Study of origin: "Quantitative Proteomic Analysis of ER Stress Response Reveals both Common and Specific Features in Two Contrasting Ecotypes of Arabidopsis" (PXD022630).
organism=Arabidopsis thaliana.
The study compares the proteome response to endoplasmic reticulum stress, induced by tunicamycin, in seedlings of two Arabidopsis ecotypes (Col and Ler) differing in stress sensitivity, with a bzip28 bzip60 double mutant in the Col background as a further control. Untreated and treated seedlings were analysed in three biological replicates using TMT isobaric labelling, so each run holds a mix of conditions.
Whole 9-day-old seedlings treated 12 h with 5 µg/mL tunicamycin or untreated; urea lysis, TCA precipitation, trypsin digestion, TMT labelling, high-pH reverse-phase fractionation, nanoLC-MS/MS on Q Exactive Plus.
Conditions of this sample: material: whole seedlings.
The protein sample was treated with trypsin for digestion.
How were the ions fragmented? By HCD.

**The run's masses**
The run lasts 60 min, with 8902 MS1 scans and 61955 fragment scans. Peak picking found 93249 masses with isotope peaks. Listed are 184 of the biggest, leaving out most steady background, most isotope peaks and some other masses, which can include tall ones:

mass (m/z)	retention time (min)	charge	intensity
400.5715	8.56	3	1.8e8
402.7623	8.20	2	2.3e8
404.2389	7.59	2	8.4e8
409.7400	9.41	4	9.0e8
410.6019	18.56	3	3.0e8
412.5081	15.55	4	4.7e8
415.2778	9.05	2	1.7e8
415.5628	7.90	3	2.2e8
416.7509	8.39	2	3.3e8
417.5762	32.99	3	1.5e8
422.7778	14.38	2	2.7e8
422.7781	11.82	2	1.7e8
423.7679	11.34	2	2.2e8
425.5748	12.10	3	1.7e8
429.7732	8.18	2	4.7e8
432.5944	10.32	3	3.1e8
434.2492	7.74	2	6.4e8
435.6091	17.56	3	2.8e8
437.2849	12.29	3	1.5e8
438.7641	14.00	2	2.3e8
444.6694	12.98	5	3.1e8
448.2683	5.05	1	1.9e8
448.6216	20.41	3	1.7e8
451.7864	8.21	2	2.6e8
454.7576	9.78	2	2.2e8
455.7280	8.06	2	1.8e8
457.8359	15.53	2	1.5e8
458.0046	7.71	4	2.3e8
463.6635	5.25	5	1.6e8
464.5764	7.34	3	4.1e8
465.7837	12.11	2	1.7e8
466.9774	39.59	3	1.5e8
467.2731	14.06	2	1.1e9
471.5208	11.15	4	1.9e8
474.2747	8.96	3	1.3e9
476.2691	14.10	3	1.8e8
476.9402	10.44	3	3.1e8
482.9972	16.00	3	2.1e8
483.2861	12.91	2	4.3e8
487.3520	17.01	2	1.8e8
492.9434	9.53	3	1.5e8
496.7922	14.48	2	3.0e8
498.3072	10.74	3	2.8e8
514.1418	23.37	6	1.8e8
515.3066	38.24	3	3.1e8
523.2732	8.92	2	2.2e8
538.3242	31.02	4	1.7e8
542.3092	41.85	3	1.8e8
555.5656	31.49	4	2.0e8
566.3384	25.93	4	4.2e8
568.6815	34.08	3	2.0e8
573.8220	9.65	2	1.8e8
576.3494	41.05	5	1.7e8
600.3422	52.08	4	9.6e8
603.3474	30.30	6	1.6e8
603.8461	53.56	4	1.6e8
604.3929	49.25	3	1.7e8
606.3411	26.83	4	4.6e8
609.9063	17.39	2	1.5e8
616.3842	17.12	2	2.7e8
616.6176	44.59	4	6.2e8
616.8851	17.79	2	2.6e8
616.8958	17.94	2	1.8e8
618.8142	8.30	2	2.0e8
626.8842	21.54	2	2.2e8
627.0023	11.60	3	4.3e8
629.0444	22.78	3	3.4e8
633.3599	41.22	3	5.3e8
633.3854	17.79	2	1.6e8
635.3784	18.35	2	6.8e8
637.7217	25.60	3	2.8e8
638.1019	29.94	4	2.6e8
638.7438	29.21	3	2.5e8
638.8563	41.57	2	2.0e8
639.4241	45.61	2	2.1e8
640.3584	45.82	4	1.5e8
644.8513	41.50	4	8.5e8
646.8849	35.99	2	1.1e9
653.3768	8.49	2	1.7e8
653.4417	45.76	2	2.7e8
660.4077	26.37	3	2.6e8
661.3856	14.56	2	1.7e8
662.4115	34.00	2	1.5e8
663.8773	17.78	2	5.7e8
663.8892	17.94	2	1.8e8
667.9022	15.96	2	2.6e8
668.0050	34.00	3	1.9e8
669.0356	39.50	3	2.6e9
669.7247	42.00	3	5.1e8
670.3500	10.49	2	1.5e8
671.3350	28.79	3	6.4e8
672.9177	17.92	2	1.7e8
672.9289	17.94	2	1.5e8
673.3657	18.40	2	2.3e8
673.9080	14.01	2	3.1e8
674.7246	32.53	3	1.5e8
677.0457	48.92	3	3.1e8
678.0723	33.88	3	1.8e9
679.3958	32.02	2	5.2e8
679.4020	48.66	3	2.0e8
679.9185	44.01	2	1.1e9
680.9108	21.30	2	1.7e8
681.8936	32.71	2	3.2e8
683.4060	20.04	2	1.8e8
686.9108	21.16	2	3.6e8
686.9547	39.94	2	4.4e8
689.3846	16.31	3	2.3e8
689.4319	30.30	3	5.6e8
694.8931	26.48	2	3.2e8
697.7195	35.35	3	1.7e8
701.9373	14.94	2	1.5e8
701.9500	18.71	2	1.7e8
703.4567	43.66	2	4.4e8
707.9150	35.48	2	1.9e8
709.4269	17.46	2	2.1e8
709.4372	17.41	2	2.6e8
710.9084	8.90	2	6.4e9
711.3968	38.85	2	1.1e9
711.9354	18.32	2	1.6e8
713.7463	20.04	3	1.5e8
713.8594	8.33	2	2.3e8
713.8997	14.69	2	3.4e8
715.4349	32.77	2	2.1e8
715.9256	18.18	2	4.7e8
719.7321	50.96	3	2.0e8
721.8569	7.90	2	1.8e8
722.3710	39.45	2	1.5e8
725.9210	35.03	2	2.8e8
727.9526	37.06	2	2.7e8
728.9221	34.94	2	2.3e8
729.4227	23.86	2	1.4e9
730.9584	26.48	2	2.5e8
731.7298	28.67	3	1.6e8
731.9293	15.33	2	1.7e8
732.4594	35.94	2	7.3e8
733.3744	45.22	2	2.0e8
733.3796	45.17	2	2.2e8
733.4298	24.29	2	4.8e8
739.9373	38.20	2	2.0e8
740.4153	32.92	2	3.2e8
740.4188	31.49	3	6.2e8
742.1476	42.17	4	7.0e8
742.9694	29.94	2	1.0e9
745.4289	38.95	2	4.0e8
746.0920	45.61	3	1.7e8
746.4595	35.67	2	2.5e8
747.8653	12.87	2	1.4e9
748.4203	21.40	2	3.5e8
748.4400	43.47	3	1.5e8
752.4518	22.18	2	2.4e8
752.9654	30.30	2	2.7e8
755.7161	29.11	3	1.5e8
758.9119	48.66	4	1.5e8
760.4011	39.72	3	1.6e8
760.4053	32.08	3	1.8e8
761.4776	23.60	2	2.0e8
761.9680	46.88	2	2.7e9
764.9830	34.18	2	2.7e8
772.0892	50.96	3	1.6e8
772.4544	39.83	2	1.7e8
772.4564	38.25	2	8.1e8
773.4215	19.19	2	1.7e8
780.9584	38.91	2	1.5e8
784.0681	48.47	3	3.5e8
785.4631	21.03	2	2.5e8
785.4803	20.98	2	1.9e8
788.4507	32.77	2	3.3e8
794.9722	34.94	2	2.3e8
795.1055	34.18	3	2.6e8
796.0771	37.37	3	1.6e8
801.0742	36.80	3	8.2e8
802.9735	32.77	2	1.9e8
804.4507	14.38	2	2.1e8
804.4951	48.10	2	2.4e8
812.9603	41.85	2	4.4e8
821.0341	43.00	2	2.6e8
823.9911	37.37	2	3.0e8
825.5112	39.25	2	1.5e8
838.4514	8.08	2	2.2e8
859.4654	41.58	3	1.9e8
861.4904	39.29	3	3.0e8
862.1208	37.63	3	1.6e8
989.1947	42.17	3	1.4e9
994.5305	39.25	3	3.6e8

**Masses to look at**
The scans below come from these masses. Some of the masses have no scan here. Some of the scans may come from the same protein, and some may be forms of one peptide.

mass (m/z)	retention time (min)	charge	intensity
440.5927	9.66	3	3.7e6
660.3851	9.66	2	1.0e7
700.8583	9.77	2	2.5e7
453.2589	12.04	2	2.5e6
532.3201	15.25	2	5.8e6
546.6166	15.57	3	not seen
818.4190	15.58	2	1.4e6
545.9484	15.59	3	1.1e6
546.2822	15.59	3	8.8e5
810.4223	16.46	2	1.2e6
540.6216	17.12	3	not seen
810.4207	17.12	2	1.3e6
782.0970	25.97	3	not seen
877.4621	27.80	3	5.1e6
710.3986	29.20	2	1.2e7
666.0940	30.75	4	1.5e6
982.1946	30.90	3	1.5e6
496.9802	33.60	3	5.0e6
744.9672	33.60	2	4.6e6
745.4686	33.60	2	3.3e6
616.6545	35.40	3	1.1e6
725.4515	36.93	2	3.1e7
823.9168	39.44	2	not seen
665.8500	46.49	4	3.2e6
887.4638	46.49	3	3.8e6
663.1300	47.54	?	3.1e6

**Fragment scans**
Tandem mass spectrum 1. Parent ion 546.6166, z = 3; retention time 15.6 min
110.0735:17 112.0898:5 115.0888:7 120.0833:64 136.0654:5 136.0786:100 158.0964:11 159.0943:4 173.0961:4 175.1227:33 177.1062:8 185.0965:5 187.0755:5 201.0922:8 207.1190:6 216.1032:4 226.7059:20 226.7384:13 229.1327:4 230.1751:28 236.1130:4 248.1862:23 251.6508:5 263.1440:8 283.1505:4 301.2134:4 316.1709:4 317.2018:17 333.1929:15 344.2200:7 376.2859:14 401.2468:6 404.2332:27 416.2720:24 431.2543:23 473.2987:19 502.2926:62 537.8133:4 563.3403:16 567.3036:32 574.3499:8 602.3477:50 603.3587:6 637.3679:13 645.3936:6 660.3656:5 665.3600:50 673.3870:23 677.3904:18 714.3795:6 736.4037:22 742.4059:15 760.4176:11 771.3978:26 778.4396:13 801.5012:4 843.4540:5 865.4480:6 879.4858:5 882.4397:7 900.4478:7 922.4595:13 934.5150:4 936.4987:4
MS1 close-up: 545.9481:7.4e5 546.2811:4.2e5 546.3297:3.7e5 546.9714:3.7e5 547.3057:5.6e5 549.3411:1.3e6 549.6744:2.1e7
Match: [TMT6plex]-NSAYAEGFYAGTR isolated at M+2
Estimated probability: 0.99
Source protein: hypothetical protein (AT9943_LOCUS3190, A0A7G2DVQ6)
Fragment annotation: immonium R-NH3 (112.0898), immonium F (120.0833), immonium Y (136.0786), y1-NH3 (158.0964), int AE-CO (173.0961), y1 (175.1227), int EG (187.0755), int AE (201.0922), whole tag (230.1751), y3-NH3 (316.1709), y3 (333.1929), b1 (344.2200), y4 (404.2332), b2 (431.2543), b3 (502.2926), y5 (567.3036), a4 (637.3679), b4 (665.3600), y6 (714.3795), b5 (736.4037), y7 (771.3978), b6 (865.4480), y8-H2O (882.4397), y8 (900.4478), b7 (922.4595)

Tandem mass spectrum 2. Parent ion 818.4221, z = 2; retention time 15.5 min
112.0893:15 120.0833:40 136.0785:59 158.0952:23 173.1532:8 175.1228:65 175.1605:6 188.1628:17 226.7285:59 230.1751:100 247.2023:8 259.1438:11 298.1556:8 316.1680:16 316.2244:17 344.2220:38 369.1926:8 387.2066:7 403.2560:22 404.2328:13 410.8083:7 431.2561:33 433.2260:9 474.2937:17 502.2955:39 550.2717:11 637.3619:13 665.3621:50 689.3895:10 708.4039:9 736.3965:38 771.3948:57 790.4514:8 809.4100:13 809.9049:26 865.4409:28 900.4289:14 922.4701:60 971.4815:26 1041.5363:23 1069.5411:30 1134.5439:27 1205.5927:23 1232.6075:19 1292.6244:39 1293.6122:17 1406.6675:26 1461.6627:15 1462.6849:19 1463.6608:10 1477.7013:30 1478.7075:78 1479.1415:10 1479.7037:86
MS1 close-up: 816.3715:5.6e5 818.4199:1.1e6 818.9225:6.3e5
Match: [TMT6plex]-NSAYAEGFYAGTR
Estimated probability: 0.99
Source protein: hypothetical protein (AT9943_LOCUS3190, A0A7G2DVQ6)
Fragment annotation: immonium R-NH3 (112.0893), immonium F (120.0833), immonium Y (136.0785), y1-NH3 (158.0952), y1 (175.1228), whole tag (230.1751), y2-NH3 (259.1438), y3-NH3 (316.1680), a1 (316.2244), b1 (344.2220), y4-NH3 (387.2066), a2 (403.2560), y4 (404.2328), b2 (431.2561), a3 (474.2937), b3 (502.2955), y5-NH3 (550.2717), a4 (637.3619), b4 (665.3621), a5 (708.4039), b5 (736.3965), y7 (771.3948), prec-H2O(2+) (809.4100), prec-NH3(2+) (809.9049), b6 (865.4409), y8 (900.4289), b7 (922.4701), y9 (971.4815), a8 (1041.5363), b8 (1069.5411), y10 (1134.5439), y11 (1205.5927), b9 (1232.6075), y12 (1292.6244), y12 M+1 (1293.6122)

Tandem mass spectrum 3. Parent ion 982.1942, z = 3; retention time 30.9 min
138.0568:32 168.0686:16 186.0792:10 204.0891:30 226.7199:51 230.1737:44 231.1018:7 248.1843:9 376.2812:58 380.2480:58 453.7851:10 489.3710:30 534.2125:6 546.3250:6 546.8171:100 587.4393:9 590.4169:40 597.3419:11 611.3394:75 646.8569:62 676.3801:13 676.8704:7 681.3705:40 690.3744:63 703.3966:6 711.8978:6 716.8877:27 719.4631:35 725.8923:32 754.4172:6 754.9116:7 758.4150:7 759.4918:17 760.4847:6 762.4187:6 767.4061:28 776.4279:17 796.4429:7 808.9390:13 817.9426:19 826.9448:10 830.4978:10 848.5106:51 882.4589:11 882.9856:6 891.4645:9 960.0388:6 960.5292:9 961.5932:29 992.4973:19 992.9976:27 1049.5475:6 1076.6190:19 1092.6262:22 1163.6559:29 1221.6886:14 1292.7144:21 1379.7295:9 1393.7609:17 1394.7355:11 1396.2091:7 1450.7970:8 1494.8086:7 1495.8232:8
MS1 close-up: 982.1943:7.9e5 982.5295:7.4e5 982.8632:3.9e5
Match: [TMT6plex]-K[TMT6plex]GDFADEASATTESDIEETLK[TMT6plex]
Estimated probability: 0.99
Source protein: phosphoenolpyruvate carboxylase (AT9943_LOCUS9249, A0A7G2EJX0)
Fragment annotation: whole tag (230.1737), int TE (231.1018), y1 (376.2812), b3(2+) (380.2480), b4(2+) (453.7851), y2 (489.3710), b6(2+) (546.8171), b1 (587.4393), y3 (590.4169), b7(2+) (611.3394), b8(2+) (646.8569), b9-H2O(2+) (681.3705), b9(2+) (690.3744), b10-H2O(2+) (716.8877), y4 (719.4631), b10(2+) (725.8923), b3 (759.4918), b3 M+1 (760.4847), b11-H2O(2+) (767.4061), b11(2+) (776.4279), b12-H2O(2+) (817.9426), b12(2+) (826.9448), y5-H2O (830.4978), y5 (848.5106), b13-H2O(2+) (882.4589), b13(2+) (891.4645), y6 (961.5932), b15(2+) (992.4973), b15(2+) M+1 (992.9976), y7 (1076.6190), b6 (1092.6262), y8 (1163.6559), b7 (1221.6886), b8 (1292.7144), b9 (1379.7295), y10 (1393.7609), b10 (1450.7970), y11 (1494.8086), y11 M+1 (1495.8232)

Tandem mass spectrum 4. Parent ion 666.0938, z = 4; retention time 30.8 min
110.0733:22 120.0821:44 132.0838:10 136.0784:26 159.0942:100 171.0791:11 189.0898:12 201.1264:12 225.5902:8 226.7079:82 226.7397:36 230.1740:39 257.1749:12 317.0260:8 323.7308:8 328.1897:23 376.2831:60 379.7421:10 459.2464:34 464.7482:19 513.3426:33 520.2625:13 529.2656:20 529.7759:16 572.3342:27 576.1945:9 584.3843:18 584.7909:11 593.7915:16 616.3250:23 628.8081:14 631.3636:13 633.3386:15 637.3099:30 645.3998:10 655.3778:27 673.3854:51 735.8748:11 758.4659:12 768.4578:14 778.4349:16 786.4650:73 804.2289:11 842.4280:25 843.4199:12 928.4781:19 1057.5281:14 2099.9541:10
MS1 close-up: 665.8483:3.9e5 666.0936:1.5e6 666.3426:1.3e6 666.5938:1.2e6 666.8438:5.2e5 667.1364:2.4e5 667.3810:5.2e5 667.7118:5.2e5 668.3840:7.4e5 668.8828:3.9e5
Match: [TMT6plex]-DNLTLWTSDISEEGGDDAHK[TMT6plex]
Estimated probability: 0.99
Source protein: phosphoenolpyruvate carboxylase (AT9943_LOCUS9249, A0A7G2EJX0)
Fragment annotation: immonium H (110.0733), immonium W (159.0942), int TS-H2O (171.0791), int TS (189.0898), int IS (201.1264), whole tag (230.1740), y2(2+) (257.1749), y1 (376.2831), b2 (459.2464), y7(2+) (464.7482), y2 (513.3426), y8-H2O(2+) (520.2625), y8(2+) (529.2656), y8(2+) M+1 (529.7759), b3 (572.3342), y3 (584.3843), y9-H2O(2+) (584.7909), y9(2+) (593.7915), y10(2+) (637.3099), b4-H2O (655.3778), b4 (673.3854), a5 (758.4659), b5-H2O (768.4578), b5 (786.4650), y7 (928.4781), y8 (1057.5281)

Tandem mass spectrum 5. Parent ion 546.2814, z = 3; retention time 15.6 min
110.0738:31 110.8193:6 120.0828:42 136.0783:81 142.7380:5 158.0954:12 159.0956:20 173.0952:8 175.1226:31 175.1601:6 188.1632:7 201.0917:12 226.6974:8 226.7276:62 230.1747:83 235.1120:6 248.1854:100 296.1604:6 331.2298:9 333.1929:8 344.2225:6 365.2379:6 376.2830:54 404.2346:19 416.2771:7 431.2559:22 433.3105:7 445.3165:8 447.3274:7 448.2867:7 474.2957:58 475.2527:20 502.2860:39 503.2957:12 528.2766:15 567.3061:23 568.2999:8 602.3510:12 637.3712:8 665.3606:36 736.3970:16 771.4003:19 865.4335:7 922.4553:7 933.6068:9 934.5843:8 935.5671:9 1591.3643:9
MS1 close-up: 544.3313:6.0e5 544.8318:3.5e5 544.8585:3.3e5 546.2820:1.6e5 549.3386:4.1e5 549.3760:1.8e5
Match: [TMT6plex]-NSAYAEGFYAGTR isolated at M+1
Estimated probability: 0.99
Source protein: hypothetical protein (AT9943_LOCUS3190, A0A7G2DVQ6)
Fragment annotation: immonium F (120.0828), immonium Y (136.0783), y1-NH3 (158.0954), int AE-CO (173.0952), y1 (175.1226), int AE (201.0917), whole tag (230.1747), int AY (235.1120), y3 (333.1929), b1 (344.2225), y4 (404.2346), b2 (431.2559), a3 (474.2957), b3 (502.2860), b3 M+1 (503.2957), y5 (567.3061), y5 M+1 (568.2999), a4 (637.3712), b4 (665.3606), b5 (736.3970), y7 (771.4003), b6 (865.4335), b7 (922.4553)

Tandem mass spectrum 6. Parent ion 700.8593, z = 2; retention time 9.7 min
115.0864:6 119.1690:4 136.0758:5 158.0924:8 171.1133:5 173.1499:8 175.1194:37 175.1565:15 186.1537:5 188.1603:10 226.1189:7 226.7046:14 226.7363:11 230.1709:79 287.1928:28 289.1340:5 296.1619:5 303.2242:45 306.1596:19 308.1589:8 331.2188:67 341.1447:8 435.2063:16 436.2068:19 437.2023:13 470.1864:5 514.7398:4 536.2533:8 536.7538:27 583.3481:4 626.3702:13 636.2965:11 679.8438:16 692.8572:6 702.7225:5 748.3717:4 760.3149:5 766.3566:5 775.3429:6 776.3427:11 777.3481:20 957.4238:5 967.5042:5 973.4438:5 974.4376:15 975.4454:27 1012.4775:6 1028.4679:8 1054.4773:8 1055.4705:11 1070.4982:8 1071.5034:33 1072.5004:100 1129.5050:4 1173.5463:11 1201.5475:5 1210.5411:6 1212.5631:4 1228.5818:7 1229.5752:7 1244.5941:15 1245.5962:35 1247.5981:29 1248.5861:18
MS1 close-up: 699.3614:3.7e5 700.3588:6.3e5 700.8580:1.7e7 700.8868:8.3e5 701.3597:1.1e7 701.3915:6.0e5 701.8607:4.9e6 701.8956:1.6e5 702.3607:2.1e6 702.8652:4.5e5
Match: [TMT6plex]-TPPTPQDEMR
Estimated probability: 0.90
Source protein: phosphoenolpyruvate carboxylase (AT9943_LOCUS9249, A0A7G2EJX0) (or a close relative)
Fragment annotation: y1-NH3 (158.0924), y1 (175.1194), whole tag (230.1709), y2-NH3 (289.1340), int PPT (296.1619), a1 (303.2242), y2 (306.1596), b1 (331.2188), int PQD (341.1447), y3 (435.2063), int PQDE (470.1864), b4 (626.3702), int PPTPQD (636.2965), y6 (775.3429), y8 (973.4438), y9 (1070.4982)

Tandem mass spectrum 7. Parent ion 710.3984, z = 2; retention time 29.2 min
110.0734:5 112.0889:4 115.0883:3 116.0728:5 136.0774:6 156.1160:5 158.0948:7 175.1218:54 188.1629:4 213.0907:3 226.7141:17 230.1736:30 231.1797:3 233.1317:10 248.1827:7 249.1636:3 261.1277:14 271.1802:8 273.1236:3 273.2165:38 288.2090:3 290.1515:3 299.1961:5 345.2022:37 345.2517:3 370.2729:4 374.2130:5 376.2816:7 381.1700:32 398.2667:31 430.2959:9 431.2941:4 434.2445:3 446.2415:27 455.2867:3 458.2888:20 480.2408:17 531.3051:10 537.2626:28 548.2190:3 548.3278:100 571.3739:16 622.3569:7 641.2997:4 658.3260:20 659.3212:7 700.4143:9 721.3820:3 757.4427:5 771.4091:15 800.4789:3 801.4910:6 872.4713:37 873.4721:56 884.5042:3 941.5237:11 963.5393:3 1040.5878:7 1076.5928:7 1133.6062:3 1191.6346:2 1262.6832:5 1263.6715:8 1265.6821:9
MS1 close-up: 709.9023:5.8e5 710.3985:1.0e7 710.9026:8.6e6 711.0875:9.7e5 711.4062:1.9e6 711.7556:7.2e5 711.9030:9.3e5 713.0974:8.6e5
Match: [TMT6plex]-DILEGDPYLR
Estimated probability: 0.99
Source protein: phosphoenolpyruvate carboxylase (AT9943_LOCUS9249, A0A7G2EJX0)
Fragment annotation: immonium R-NH3 (112.0889), immonium Y (136.0774), y1-NH3 (158.0948), y1 (175.1218), whole tag (230.1736), whole tag M+1 (231.1797), y2-NH3 (271.1802), y2 (288.2090), b1 (345.2022), int PYL (374.2130), a2 (430.2959), a2 M+1 (431.2941), y3-NH3 (434.2445), b2 (458.2888), y4-NH3 (531.3051), y4 (548.3278), b3 (571.3739), b4 (700.4143), b5 (757.4427), b6 (872.4713)

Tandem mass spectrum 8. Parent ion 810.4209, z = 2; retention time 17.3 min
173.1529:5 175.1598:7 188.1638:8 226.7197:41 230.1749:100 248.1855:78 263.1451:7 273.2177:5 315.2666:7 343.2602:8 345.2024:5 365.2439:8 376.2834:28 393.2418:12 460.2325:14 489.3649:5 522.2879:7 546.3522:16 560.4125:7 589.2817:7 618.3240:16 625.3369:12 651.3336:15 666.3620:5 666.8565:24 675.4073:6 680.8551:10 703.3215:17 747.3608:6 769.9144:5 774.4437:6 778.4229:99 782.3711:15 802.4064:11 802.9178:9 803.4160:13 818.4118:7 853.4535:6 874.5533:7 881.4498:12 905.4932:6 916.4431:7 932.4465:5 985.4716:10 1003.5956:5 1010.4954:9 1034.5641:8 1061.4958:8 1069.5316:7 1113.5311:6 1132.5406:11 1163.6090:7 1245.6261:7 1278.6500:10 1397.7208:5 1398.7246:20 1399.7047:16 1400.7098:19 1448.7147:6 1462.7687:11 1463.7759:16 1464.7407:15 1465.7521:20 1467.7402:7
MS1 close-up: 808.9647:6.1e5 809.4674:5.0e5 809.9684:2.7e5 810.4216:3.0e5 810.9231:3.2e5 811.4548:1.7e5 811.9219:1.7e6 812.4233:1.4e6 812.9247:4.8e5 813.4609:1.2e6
Match: [TMT6plex]-YEEMVESM[Oxidation]K[TMT6plex]
Estimated probability: 0.90
Source protein: phosphoenolpyruvate carboxylase (AT9943_LOCUS9249, A0A7G2EJX0)
Fragment annotation: whole tag (230.1749), a1 (365.2439), y1 (376.2834), b1 (393.2418), b2 (522.2879), y3-CH4SO (546.3522), b3 (651.3336), y4-CH4SO (675.4073), prec-CH4SO(2+) (778.4229), b4 (782.3711), a5 (853.4535), b5 (881.4498), b6 (1010.4954), y7-CH4SO (1034.5641), y8-CH4SO (1163.6090)
Another precursor seems to contribute: [TMT6plex]-IC[Carbamidomethyl]DEANEAIK[TMT6plex] (2+, m/z 810.95): y2 (489.3649), y3 (560.4125), b3 (618.3240), b4 (747.3608), b5 (818.4118), b6 (932.4465), y7 (1003.5956), b7 (1061.4958), b8 (1132.5406), b9 (1245.6261), y9 (1278.6500)

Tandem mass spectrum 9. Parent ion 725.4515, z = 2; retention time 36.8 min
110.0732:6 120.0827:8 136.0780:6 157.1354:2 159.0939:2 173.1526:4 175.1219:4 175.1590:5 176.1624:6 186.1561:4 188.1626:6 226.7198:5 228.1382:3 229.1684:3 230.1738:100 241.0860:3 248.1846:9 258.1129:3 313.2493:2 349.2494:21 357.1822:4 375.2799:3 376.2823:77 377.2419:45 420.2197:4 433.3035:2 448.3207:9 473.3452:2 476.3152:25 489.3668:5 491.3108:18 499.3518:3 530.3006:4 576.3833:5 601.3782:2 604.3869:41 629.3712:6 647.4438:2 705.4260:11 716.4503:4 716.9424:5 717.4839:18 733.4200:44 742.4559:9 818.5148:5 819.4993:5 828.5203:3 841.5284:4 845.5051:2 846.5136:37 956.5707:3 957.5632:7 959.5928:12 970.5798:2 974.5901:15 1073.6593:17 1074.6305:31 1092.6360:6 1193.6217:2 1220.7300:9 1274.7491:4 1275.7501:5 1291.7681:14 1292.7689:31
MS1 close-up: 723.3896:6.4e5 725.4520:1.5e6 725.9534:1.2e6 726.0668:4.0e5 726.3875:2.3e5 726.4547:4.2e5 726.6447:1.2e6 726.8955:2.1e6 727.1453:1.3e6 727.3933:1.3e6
Match: [TMT6plex]-FVQEILDK[TMT6plex]
Estimated probability: 0.99
Source protein: hypothetical protein (AT9943_LOCUS3190, A0A7G2DVQ6)
Fragment annotation: immonium F (120.0827), int VQ (228.1382), whole tag (230.1738), int QE (258.1129), a1 (349.2494), int VQE (357.1822), y1 (376.2823), b1 (377.2419), a2 (448.3207), b2 (476.3152), y2 (491.3108), a3 (576.3833), a4 (705.4260), prec-H2O(2+) (716.4503), prec-NH3(2+) (716.9424), y4 (717.4839), b4 (733.4200), a5 (818.5148), y5-H2O (828.5203), b5 (846.5136), y6-H2O (956.5707), y6-NH3 (957.5632), b6 (959.5928), y6 (974.5901), y7 (1073.6593), b7 (1074.6305)

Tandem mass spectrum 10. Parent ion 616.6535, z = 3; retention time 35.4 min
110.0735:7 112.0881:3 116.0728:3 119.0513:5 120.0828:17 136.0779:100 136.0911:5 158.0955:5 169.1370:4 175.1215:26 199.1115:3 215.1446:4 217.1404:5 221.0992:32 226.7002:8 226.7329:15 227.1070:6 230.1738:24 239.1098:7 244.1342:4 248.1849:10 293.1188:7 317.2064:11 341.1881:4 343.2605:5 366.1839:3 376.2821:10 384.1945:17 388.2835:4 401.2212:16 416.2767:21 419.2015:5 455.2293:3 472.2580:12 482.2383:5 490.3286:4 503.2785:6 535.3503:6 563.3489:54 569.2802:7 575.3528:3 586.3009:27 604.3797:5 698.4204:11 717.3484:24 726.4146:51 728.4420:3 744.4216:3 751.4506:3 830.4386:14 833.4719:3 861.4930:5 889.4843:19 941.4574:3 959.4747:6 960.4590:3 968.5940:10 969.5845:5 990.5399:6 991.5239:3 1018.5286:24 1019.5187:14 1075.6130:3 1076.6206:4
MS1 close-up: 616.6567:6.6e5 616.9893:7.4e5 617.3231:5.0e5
Match: [TMT6plex]-SVFYYEIMNAPER
Estimated probability: 0.99
Source protein: phosphoenolpyruvate carboxylase (AT9943_LOCUS9249, A0A7G2EJX0)
Fragment annotation: immonium R-NH3 (112.0881), immonium F (120.0828), immonium Y (136.0779), y1-NH3 (158.0955), y1 (175.1215), int PE-CO (199.1115), int PE (227.1070), whole tag (230.1738), int YE (293.1188), b1 (317.2064), y3-NH3 (384.1945), a2 (388.2835), y3 (401.2212), b2 (416.2767), y4-NH3 (455.2293), y4 (472.2580), a3 (535.3503), b3 (563.3489), y5-NH3 (569.2802), y5 (586.3009), a4 (698.4204), y6 (717.3484), b4 (726.4146), y7 (830.4386), a5 (861.4930), b5 (889.4843), y8-H2O (941.4574), y8 (959.4747), a6 (990.5399), b6 (1018.5286), b6 M+1 (1019.5187)

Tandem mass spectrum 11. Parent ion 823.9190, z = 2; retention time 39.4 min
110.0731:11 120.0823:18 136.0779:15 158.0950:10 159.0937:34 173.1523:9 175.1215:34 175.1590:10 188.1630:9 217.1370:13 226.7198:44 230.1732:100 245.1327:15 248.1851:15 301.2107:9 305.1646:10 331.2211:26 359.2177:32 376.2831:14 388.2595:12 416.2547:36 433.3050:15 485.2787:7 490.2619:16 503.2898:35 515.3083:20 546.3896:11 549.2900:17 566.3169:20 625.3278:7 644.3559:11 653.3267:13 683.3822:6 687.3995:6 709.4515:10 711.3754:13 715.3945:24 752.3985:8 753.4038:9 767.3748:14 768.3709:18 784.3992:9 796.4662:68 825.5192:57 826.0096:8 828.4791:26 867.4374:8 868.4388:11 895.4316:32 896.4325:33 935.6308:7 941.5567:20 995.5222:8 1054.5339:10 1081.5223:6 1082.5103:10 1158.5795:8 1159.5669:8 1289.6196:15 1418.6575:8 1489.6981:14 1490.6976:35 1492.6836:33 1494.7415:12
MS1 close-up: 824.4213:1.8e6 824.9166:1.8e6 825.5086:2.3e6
Match: [TMT6plex]-EMYNQWPFFR
Estimated probability: 0.99
Source protein: phosphoenolpyruvate carboxylase (AT9943_LOCUS9249, A0A7G2EJX0)
Fragment annotation: immonium F (120.0823), immonium Y (136.0779), y1-NH3 (158.0950), immonium W (159.0937), y1 (175.1215), whole tag (230.1732), y2-NH3 (305.1646), a1 (331.2211), b1 (359.2177), b2 (490.2619), y4-NH3 (549.2900), y4 (566.3169), a3 (625.3278), b3 (653.3267), y5 (752.3985), b4 (767.3748), a5 (867.4374), b5 (895.4316), b5 M+1 (896.4325), b6 (1081.5223)

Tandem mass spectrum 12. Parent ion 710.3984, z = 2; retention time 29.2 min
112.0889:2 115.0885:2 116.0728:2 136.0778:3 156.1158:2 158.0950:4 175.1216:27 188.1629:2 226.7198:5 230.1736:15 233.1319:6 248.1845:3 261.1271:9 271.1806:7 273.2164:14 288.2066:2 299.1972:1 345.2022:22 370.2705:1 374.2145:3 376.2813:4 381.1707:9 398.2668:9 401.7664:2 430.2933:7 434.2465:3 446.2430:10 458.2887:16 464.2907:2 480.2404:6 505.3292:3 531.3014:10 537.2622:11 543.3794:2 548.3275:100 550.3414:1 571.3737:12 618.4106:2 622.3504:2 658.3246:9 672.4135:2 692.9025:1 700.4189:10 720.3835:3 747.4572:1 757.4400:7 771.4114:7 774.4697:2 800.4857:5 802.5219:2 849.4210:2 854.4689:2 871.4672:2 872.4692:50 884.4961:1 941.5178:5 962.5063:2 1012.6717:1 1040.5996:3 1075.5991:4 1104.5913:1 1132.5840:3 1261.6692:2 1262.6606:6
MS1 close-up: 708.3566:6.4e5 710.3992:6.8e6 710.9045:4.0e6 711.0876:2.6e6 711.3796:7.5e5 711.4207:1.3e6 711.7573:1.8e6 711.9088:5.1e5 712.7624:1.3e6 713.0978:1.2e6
Same precursor as scan 7 and at about the same time. Recurring here: that scan's b2, b3, b4, b5, b6, y1, y2 and y4.
Match: [TMT6plex]-DILEGDPYLR
Estimated probability: 0.99
Source protein: phosphoenolpyruvate carboxylase (AT9943_LOCUS9249, A0A7G2EJX0)
Fragment annotation: immonium R-NH3 (112.0889), immonium Y (136.0778), y1-NH3 (158.0950), y1 (175.1216), whole tag (230.1736), int PY-CO (233.1319), int PY (261.1271), y2-NH3 (271.1806), y2 (288.2066), b1 (345.2022), int PYL (374.2145), a2 (430.2933), y3-NH3 (434.2465), b2 (458.2887), y4-NH3 (531.3014), a3 (543.3794), y4 (548.3275), b3 (571.3737), a4 (672.4135), b4 (700.4189), y6 (720.3835), b5 (757.4400), y7 (849.4210), b6 (872.4692), y8 (962.5063), y9 (1075.5991), a8 (1104.5913), b8 (1132.5840)

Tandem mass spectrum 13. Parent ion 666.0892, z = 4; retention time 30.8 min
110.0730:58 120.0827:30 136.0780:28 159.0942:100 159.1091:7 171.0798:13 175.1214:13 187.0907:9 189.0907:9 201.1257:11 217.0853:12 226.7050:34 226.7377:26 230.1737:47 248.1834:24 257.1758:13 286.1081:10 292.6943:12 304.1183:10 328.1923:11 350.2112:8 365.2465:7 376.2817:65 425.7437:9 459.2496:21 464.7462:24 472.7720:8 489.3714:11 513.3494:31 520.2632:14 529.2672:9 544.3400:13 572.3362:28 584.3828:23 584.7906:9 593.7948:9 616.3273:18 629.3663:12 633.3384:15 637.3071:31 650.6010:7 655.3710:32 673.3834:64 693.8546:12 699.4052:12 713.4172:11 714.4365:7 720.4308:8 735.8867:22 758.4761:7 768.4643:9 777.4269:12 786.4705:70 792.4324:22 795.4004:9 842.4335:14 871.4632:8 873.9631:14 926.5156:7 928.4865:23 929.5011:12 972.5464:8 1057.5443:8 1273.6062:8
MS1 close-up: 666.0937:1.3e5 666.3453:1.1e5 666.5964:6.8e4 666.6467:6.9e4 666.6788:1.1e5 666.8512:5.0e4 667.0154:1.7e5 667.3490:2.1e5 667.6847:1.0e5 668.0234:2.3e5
The same precursor as scan 4 and at about the same time. Shared peaks include that scan's y2(2+), y3, y7, y7(2+), y8, y8(2+), y9(2+) and y10(2+).
Match: [TMT6plex]-DNLTLWTSDISEEGGDDAHK[TMT6plex]
Estimated probability: 0.99
Source protein: phosphoenolpyruvate carboxylase (AT9943_LOCUS9249, A0A7G2EJX0)
Fragment annotation: immonium H (110.0730), immonium W (159.0942), int TS-H2O (171.0798), int TS (189.0907), int IS (201.1257), int SE (217.0853), whole tag (230.1737), y2(2+) (257.1758), int TSD-H2O (286.1081), y3(2+) (292.6943), int TSD (304.1183), y4(2+) (350.2112), y1 (376.2817), b2 (459.2496), y7(2+) (464.7462), y2 (513.3494), y8-H2O(2+) (520.2632), y8(2+) (529.2672), a3 (544.3400), b3 (572.3362), y3 (584.3828), y9-H2O(2+) (584.7906), y9(2+) (593.7948), y10(2+) (637.3071), b4-H2O (655.3710), b4 (673.3834), y11(2+) (693.8546), y4 (699.4052), a5 (758.4761), b5-H2O (768.4643), b5 (786.4705), y6 (871.4632), y7 (928.4865), y7 M+1 (929.5011), b6 (972.5464), y8 (1057.5443), y10 (1273.6062)

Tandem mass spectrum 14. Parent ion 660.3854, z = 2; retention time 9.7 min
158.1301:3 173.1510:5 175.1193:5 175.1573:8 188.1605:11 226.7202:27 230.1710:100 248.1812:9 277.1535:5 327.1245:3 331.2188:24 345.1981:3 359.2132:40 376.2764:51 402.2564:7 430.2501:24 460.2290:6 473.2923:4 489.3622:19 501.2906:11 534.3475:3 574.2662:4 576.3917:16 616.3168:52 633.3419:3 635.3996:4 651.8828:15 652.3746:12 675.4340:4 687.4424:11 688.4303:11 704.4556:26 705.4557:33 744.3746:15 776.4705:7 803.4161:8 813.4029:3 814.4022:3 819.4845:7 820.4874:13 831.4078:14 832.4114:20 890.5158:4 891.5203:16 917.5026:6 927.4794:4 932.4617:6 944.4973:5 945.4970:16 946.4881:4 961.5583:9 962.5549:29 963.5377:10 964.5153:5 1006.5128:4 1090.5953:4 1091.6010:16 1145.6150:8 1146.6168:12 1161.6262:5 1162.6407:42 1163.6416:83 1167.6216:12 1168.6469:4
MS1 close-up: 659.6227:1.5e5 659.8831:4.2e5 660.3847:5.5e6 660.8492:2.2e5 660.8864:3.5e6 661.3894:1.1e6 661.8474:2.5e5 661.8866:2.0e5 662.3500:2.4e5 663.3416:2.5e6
Match: [TMT6plex]-EAADQSLK[TMT6plex]
Estimated probability: 0.99
Source protein: phosphoenolpyruvate carboxylase (AT9943_LOCUS9249, A0A7G2EJX0)
Fragment annotation: whole tag (230.1710), a1 (331.2188), b1 (359.2132), y1 (376.2764), a2 (402.2564), b2 (430.2501), a3 (473.2923), y2 (489.3622), b3 (501.2906), y3 (576.3917), b4 (616.3168), prec-NH3(2+) (651.8828), prec-NH3(2+) M+1 (652.3746), y4 (704.4556), b5 (744.3746), a6 (803.4161), b6-H2O (813.4029), y5 (819.4845), b6 (831.4078), y6 (890.5158), b7-NH3 (927.4794), b7 (944.4973), y7 (961.5583)

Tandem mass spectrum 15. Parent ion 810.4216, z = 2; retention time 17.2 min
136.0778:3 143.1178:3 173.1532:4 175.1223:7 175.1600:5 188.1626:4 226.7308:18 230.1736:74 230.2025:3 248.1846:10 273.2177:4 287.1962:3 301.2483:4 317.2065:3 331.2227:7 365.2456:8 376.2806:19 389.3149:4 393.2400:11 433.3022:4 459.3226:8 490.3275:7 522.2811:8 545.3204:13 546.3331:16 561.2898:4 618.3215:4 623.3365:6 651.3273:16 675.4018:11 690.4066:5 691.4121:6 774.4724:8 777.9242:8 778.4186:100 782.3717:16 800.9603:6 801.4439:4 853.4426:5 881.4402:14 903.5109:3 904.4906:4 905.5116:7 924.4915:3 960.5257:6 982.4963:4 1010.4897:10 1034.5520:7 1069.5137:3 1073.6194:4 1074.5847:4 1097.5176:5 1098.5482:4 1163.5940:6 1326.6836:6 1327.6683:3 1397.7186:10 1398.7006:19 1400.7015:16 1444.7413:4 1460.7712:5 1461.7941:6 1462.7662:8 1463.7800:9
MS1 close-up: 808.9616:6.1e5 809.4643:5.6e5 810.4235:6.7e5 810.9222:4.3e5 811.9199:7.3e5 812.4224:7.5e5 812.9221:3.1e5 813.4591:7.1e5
Same precursor as scan 8 and at about the same time. Shared peaks include that scan's b1, b2, b3, b4, b5, b6 and y1.
Match: [TMT6plex]-YEEMVESM[Oxidation]K[TMT6plex]
Estimated probability: 0.99
Source protein: phosphoenolpyruvate carboxylase (AT9943_LOCUS9249, A0A7G2EJX0)
Fragment annotation: immonium Y (136.0778), whole tag (230.1736), a1 (365.2456), y1 (376.2806), b1 (393.2400), y2-CH4SO (459.3226), b2 (522.2811), a3 (623.3365), b3 (651.3273), y4-CH4SO (675.4018), y5-CH4SO (774.4724), prec-CH4SO(2+) (778.4186), b4 (782.3717), a5 (853.4426), b5 (881.4402), y6-CH4SO (905.5116), a6 (982.4963), b6 (1010.4897), y7-CH4SO (1034.5520), a7 (1069.5137), b7 (1097.5176), y7 (1098.5482), y8-CH4SO (1163.5940)

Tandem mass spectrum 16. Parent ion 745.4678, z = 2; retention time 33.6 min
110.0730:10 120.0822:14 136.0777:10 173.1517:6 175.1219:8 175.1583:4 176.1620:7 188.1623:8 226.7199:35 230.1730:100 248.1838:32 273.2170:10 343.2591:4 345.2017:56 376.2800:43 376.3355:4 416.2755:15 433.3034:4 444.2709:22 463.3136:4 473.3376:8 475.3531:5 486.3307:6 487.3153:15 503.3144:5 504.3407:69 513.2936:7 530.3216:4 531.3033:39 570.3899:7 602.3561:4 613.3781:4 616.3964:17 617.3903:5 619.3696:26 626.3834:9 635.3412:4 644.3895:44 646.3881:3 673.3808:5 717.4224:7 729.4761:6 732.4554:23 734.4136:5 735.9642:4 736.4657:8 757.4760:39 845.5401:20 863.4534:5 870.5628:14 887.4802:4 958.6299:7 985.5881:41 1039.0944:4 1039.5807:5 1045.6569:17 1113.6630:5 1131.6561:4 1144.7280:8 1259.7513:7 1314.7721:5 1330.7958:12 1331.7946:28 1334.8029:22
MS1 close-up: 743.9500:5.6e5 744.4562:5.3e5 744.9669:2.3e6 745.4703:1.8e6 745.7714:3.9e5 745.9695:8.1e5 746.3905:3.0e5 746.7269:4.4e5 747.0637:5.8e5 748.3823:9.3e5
Match: [TMT6plex]-DVSLLLDQK[TMT6plex] isolated at M+1
Estimated probability: 0.99
Source protein: hypothetical protein (AT9943_LOCUS3190, A0A7G2DVQ6)
Fragment annotation: whole tag (230.1730), b1 (345.2017), y1 (376.2800), a2 (416.2755), b2 (444.2709), y2-H2O (486.3307), y2-NH3 (487.3153), a3 (503.3144), y2 (504.3407), b3-H2O (513.2936), b3 (531.3033), a4 (616.3964), a4 M+1 (617.3903), y3 (619.3696), b4-H2O (626.3834), b4 (644.3895), a5 (729.4761), y4 (732.4554), prec-H2O(2+) (735.9642), prec-H2O(2+) M+1 (736.4657), b5 (757.4760), y5 (845.5401), b6 (870.5628), y6 (958.6299), b7 (985.5881), y7 (1045.6569), y8 (1144.7280)

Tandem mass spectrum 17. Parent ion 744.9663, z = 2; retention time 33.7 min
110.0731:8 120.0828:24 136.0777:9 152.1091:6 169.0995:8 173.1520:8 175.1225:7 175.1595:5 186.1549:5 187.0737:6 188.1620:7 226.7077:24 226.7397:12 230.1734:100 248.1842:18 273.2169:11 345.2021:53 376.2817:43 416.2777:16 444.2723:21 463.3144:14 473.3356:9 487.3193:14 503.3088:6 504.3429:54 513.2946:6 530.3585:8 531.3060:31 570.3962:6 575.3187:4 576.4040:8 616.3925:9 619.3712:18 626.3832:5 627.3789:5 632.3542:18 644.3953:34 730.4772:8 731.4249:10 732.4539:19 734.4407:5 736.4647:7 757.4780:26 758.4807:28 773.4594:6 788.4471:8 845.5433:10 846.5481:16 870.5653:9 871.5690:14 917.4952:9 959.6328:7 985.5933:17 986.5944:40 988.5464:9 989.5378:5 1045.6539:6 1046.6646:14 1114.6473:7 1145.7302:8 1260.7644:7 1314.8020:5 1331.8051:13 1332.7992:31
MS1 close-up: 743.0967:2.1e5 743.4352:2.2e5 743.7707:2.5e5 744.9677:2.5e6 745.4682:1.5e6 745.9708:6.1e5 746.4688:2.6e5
Match: [TMT6plex]-DVSLLLDQK[TMT6plex]
Estimated probability: 0.99
Source protein: hypothetical protein (AT9943_LOCUS3190, A0A7G2DVQ6)
Fragment annotation: whole tag (230.1734), b1 (345.2021), y1 (376.2817), a2 (416.2777), b2 (444.2723), y2-NH3 (487.3193), a3 (503.3088), y2 (504.3429), b3-H2O (513.2946), b3 (531.3060), a4 (616.3925), y3 (619.3712), b4-H2O (626.3832), b4 (644.3953), y4 (732.4539), b5 (757.4780), y5 (845.5433), b6 (870.5653), b7 (985.5933), y7 (1045.6539)

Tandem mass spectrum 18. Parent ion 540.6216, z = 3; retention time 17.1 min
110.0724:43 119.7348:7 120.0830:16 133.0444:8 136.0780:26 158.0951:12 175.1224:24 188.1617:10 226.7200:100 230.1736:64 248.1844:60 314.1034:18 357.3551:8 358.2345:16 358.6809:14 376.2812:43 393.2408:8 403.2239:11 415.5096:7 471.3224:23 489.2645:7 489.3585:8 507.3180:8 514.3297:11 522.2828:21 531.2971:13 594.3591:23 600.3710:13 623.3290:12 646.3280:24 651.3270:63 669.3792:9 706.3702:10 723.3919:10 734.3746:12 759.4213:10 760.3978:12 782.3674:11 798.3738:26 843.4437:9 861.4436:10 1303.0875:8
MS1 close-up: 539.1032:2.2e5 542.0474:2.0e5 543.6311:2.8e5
The same neutral mass as scan 15, at another charge and at about the same time. A modification may sit on another residue here, which would move the fragments between the two sites. The peaks in common include that scan's b1, b2, b3 and y1.
Match: [TMT6plex]-YEEM[Oxidation]VESMK[TMT6plex]
Estimated probability: 0.90
Source protein: phosphoenolpyruvate carboxylase (AT9943_LOCUS9249, A0A7G2EJX0)
Fragment annotation: immonium Y (136.0780), whole tag (230.1736), y1 (376.2812), b1 (393.2408), y5-NH3(2+) (403.2239), y2 (507.3180), b2 (522.2828), y3 (594.3591), a3 (623.3290), b3 (651.3270), y4-NH3 (706.3702), y4 (723.3919), b4-CH4SO (734.3746), b4 (798.3738)

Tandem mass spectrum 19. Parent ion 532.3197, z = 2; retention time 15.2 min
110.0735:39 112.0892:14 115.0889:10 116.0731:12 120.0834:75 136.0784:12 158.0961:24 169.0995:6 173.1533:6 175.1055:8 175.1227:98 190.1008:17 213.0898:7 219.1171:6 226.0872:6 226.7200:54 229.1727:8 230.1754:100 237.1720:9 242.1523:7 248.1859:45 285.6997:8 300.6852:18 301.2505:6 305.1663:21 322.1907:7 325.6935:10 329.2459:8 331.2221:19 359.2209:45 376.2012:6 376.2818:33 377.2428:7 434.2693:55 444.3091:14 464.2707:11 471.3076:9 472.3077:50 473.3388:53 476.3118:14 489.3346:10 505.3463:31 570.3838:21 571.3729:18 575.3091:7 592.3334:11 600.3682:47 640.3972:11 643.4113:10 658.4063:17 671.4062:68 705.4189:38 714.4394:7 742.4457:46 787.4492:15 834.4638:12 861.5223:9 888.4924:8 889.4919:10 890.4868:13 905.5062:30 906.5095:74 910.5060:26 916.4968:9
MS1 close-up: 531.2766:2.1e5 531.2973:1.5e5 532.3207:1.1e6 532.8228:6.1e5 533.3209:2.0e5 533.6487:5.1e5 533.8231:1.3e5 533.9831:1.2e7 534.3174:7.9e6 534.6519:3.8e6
Match: [TMT6plex]-EIQAAFR
Estimated probability: 0.99
Source protein: phosphoenolpyruvate carboxylase (AT9943_LOCUS9249, A0A7G2EJX0) (or a close relative)
Fragment annotation: immonium R-NH3 (112.0892), immonium F (120.0834), y1-NH3 (158.0961), y1 (175.1227), whole tag (230.1754), y2-NH3 (305.1663), y2 (322.1907), a1 (331.2221), b1 (359.2209), a2 (444.3091), y4 (464.2707), b2 (472.3077), y5-NH3 (575.3091), y5 (592.3334), b3 (600.3682), a4 (643.4113), b4 (671.4062), y6 (705.4189), b5 (742.4457)

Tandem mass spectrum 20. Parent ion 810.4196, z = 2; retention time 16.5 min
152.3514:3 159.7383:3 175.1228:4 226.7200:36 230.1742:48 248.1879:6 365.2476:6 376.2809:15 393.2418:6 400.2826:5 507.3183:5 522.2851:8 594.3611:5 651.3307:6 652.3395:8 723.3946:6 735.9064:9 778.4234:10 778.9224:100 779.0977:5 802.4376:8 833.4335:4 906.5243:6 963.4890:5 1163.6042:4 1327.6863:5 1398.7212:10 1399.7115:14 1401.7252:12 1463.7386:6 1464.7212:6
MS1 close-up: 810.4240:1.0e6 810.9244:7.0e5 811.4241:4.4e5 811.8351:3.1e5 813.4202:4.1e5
The same precursor as scan 8. A modification may sit on another residue here, which would move the fragments between the two sites. The peaks in common include that scan's b1, b2, b3 and y1.
Match: [TMT6plex]-YEEM[Oxidation]VESMK[TMT6plex]
Estimated probability: 0.99
Source protein: phosphoenolpyruvate carboxylase (AT9943_LOCUS9249, A0A7G2EJX0)
Fragment annotation: whole tag (230.1742), a1 (365.2476), y1 (376.2809), b1 (393.2418), y2 (507.3183), b2 (522.2851), y3 (594.3611), b3 (651.3307), y4 (723.3946), prec-CH4SO(2+) (778.4234), b5-CH4SO (833.4335), y8-CH4SO (1163.6042)

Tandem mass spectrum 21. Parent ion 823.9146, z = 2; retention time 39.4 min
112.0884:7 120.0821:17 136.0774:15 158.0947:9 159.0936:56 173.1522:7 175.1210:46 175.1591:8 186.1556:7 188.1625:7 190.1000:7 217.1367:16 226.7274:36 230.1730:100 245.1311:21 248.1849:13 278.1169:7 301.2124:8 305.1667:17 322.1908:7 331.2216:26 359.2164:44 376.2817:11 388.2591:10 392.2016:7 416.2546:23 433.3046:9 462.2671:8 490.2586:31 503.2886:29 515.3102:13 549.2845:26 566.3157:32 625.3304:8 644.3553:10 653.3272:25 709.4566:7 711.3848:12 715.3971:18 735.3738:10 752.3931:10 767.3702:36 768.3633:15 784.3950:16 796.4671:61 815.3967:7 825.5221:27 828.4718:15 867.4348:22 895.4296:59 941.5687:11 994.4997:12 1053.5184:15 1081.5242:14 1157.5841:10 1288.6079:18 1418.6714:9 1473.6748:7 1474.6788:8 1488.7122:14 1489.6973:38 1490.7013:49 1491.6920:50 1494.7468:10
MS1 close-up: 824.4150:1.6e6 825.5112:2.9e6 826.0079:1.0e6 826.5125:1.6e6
Same precursor as scan 11 and at about the same time. Shared peaks include that scan's b1, b2, b3, b4, b5, y1, y4 and y5.
Match: [TMT6plex]-EMYNQWPFFR
Estimated probability: 0.99
Source protein: phosphoenolpyruvate carboxylase (AT9943_LOCUS9249, A0A7G2EJX0)
Fragment annotation: immonium R-NH3 (112.0884), immonium F (120.0821), immonium Y (136.0774), y1-NH3 (158.0947), immonium W (159.0936), y1 (175.1210), int PF-CO (217.1367), whole tag (230.1730), int PF (245.1311), int YN (278.1169), y2-NH3 (305.1667), y2 (322.1908), a1 (331.2216), b1 (359.2164), int PFF (392.2016), a2 (462.2671), b2 (490.2586), y4-NH3 (549.2845), y4 (566.3157), a3 (625.3304), b3 (653.3272), y5-NH3 (735.3738), y5 (752.3931), b4 (767.3702), b4 M+1 (768.3633), prec-NH3(2+) (815.3967), a5 (867.4348), b5 (895.4296), y7 (994.4997), y9 (1288.6079)

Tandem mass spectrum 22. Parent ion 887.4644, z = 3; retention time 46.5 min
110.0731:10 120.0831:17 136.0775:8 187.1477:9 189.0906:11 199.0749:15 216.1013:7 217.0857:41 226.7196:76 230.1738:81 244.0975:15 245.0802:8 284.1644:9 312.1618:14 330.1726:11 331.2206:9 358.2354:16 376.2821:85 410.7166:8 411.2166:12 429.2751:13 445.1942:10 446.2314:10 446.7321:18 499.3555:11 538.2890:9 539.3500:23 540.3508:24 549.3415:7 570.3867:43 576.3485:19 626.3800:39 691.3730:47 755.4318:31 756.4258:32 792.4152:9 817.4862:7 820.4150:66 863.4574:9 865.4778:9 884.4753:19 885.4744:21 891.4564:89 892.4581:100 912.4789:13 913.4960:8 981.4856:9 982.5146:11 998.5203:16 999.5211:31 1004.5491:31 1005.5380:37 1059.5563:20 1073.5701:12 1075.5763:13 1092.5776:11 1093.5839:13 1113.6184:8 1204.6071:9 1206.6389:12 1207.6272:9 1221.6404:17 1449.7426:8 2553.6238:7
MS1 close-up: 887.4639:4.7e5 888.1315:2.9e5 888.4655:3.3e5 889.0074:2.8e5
Match: [TMT6plex]-QAFDEAISELDTLNEESYK[TMT6plex]
Estimated probability: 0.99
Source protein: phosphoenolpyruvate carboxylase (AT9943_LOCUS9249, A0A7G2EJX0)
Fragment annotation: immonium F (120.0831), immonium Y (136.0775), int SE-CO (189.0906), int SE-H2O (199.0749), int NE-CO (216.1013), int SE (217.0857), whole tag (230.1738), int NE (244.0975), int DE (245.0802), int ISE-H2O (312.1618), int ISE (330.1726), b1 (358.2354), y1 (376.2821), b2 (429.2751), y2 (539.3500), b3 (576.3485), y3 (626.3800), b4 (691.3730), y4 (755.4318), a5 (792.4152), b5 (820.4150), a6 (863.4574), y5 (884.4753), y13(2+) (885.4744), b6 (891.4564), b6 M+1 (892.4581), y14-NH3(2+) (912.4789), y6-NH3 (981.4856), y6 (998.5203), b7 (1004.5491), b7 M+1 (1005.5380), b8-H2O (1073.5701), y7-H2O (1093.5839)

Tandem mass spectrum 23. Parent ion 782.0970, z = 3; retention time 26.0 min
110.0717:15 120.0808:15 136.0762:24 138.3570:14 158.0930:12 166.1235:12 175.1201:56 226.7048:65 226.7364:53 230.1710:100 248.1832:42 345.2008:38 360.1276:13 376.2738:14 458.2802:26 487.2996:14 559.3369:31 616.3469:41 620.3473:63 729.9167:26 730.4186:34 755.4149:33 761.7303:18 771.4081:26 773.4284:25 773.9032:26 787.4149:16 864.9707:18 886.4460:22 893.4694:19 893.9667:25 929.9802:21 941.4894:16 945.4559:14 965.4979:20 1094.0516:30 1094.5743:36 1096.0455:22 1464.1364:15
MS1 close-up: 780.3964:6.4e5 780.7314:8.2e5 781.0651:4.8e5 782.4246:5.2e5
Match: [TMT6plex]-DITPDDK[TMT6plex]QELDEALQR
Estimated probability: 0.99
Source protein: phosphoenolpyruvate carboxylase (AT9943_LOCUS9249, A0A7G2EJX0) (or a close relative)
Fragment annotation: y1-NH3 (158.0930), y1 (175.1201), whole tag (230.1710), b1 (345.2008), b2 (458.2802), y4 (487.2996), b3 (559.3369), y5 (616.3469), y10(2+) (729.9167), y10(2+) M+1 (730.4186), b5 (771.4081), y11(2+) (787.4149), b11(2+) (864.9707), b6 (886.4460), y13(2+) (893.4694), y13(2+) M+1 (893.9667)

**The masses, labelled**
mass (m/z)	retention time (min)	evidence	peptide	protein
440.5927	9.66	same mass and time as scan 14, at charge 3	[TMT6plex]-EAADQSLK[TMT6plex]	phosphoenolpyruvate carboxylase (A0A7G2EJX0)
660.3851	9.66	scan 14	[TMT6plex]-EAADQSLK[TMT6plex]	phosphoenolpyruvate carboxylase (A0A7G2EJX0)
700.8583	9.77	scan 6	[TMT6plex]-TPPTPQDEMR	phosphoenolpyruvate carboxylase (A0A7G2EJX0) (or a close relative)
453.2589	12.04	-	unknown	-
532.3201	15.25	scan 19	[TMT6plex]-EIQAAFR	phosphoenolpyruvate carboxylase (A0A7G2EJX0) (or a close relative)
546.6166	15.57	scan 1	[TMT6plex]-NSAYAEGFYAGTR isolated at M+2	hypothetical protein (A0A7G2DVQ6)
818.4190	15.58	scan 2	[TMT6plex]-NSAYAEGFYAGTR	hypothetical protein (A0A7G2DVQ6)
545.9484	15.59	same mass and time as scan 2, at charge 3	[TMT6plex]-NSAYAEGFYAGTR	hypothetical protein (A0A7G2DVQ6)
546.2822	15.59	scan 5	[TMT6plex]-NSAYAEGFYAGTR isolated at M+1	hypothetical protein (A0A7G2DVQ6)
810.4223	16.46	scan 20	[TMT6plex]-YEEM[Oxidation]VESMK[TMT6plex]	phosphoenolpyruvate carboxylase (A0A7G2EJX0)
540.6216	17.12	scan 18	[TMT6plex]-YEEM[Oxidation]VESMK[TMT6plex]	phosphoenolpyruvate carboxylase (A0A7G2EJX0)
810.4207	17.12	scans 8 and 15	[TMT6plex]-YEEMVESM[Oxidation]K[TMT6plex]	phosphoenolpyruvate carboxylase (A0A7G2EJX0)
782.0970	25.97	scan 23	[TMT6plex]-DITPDDK[TMT6plex]QELDEALQR	phosphoenolpyruvate carboxylase (A0A7G2EJX0) (or a close relative)
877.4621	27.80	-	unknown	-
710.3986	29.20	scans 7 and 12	[TMT6plex]-DILEGDPYLR	phosphoenolpyruvate carboxylase (A0A7G2EJX0)
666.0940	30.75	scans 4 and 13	[TMT6plex]-DNLTLWTSDISEEGGDDAHK[TMT6plex]	phosphoenolpyruvate carboxylase (A0A7G2EJX0)
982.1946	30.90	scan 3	[TMT6plex]-K[TMT6plex]GDFADEASATTESDIEETLK[TMT6plex]	phosphoenolpyruvate carboxylase (A0A7G2EJX0)
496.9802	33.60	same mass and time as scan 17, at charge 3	[TMT6plex]-DVSLLLDQK[TMT6plex]	hypothetical protein (A0A7G2DVQ6)
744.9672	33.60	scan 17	[TMT6plex]-DVSLLLDQK[TMT6plex]	hypothetical protein (A0A7G2DVQ6)
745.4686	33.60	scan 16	[TMT6plex]-DVSLLLDQK[TMT6plex] isolated at M+1	hypothetical protein (A0A7G2DVQ6)
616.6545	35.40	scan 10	[TMT6plex]-SVFYYEIMNAPER	phosphoenolpyruvate carboxylase (A0A7G2EJX0)
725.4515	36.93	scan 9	[TMT6plex]-FVQEILDK[TMT6plex]	hypothetical protein (A0A7G2DVQ6)
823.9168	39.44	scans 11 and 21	[TMT6plex]-EMYNQWPFFR	phosphoenolpyruvate carboxylase (A0A7G2EJX0)
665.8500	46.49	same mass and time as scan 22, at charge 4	[TMT6plex]-QAFDEAISELDTLNEESYK[TMT6plex]	phosphoenolpyruvate carboxylase (A0A7G2EJX0)
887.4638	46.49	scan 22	[TMT6plex]-QAFDEAISELDTLNEESYK[TMT6plex]	phosphoenolpyruvate carboxylase (A0A7G2EJX0)
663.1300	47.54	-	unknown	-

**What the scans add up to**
- Scans 1, 2, 5, 9, 16 and 17: 3 peptides of hypothetical protein (AT9943_LOCUS3190, A0A7G2DVQ6). These scans cover residues 128-136, 257-264 and 302-314 of its 320 residues.
- Scans 3, 4, 6, 7, 8, 10, 11, 12, 13, 14, 15, 18, 19, 20, 21, 22 and 23: 11 peptides of phosphoenolpyruvate carboxylase (AT9943_LOCUS9249, A0A7G2EJX0). These scans cover residues 124-144, 199-221, 228-237, 807-816, 872-881, 981-989, 1104-1111, 1139-1151, 1158-1176 and 1187-1206 of its 1221 residues. 3 of the peptides could also come from a close relative.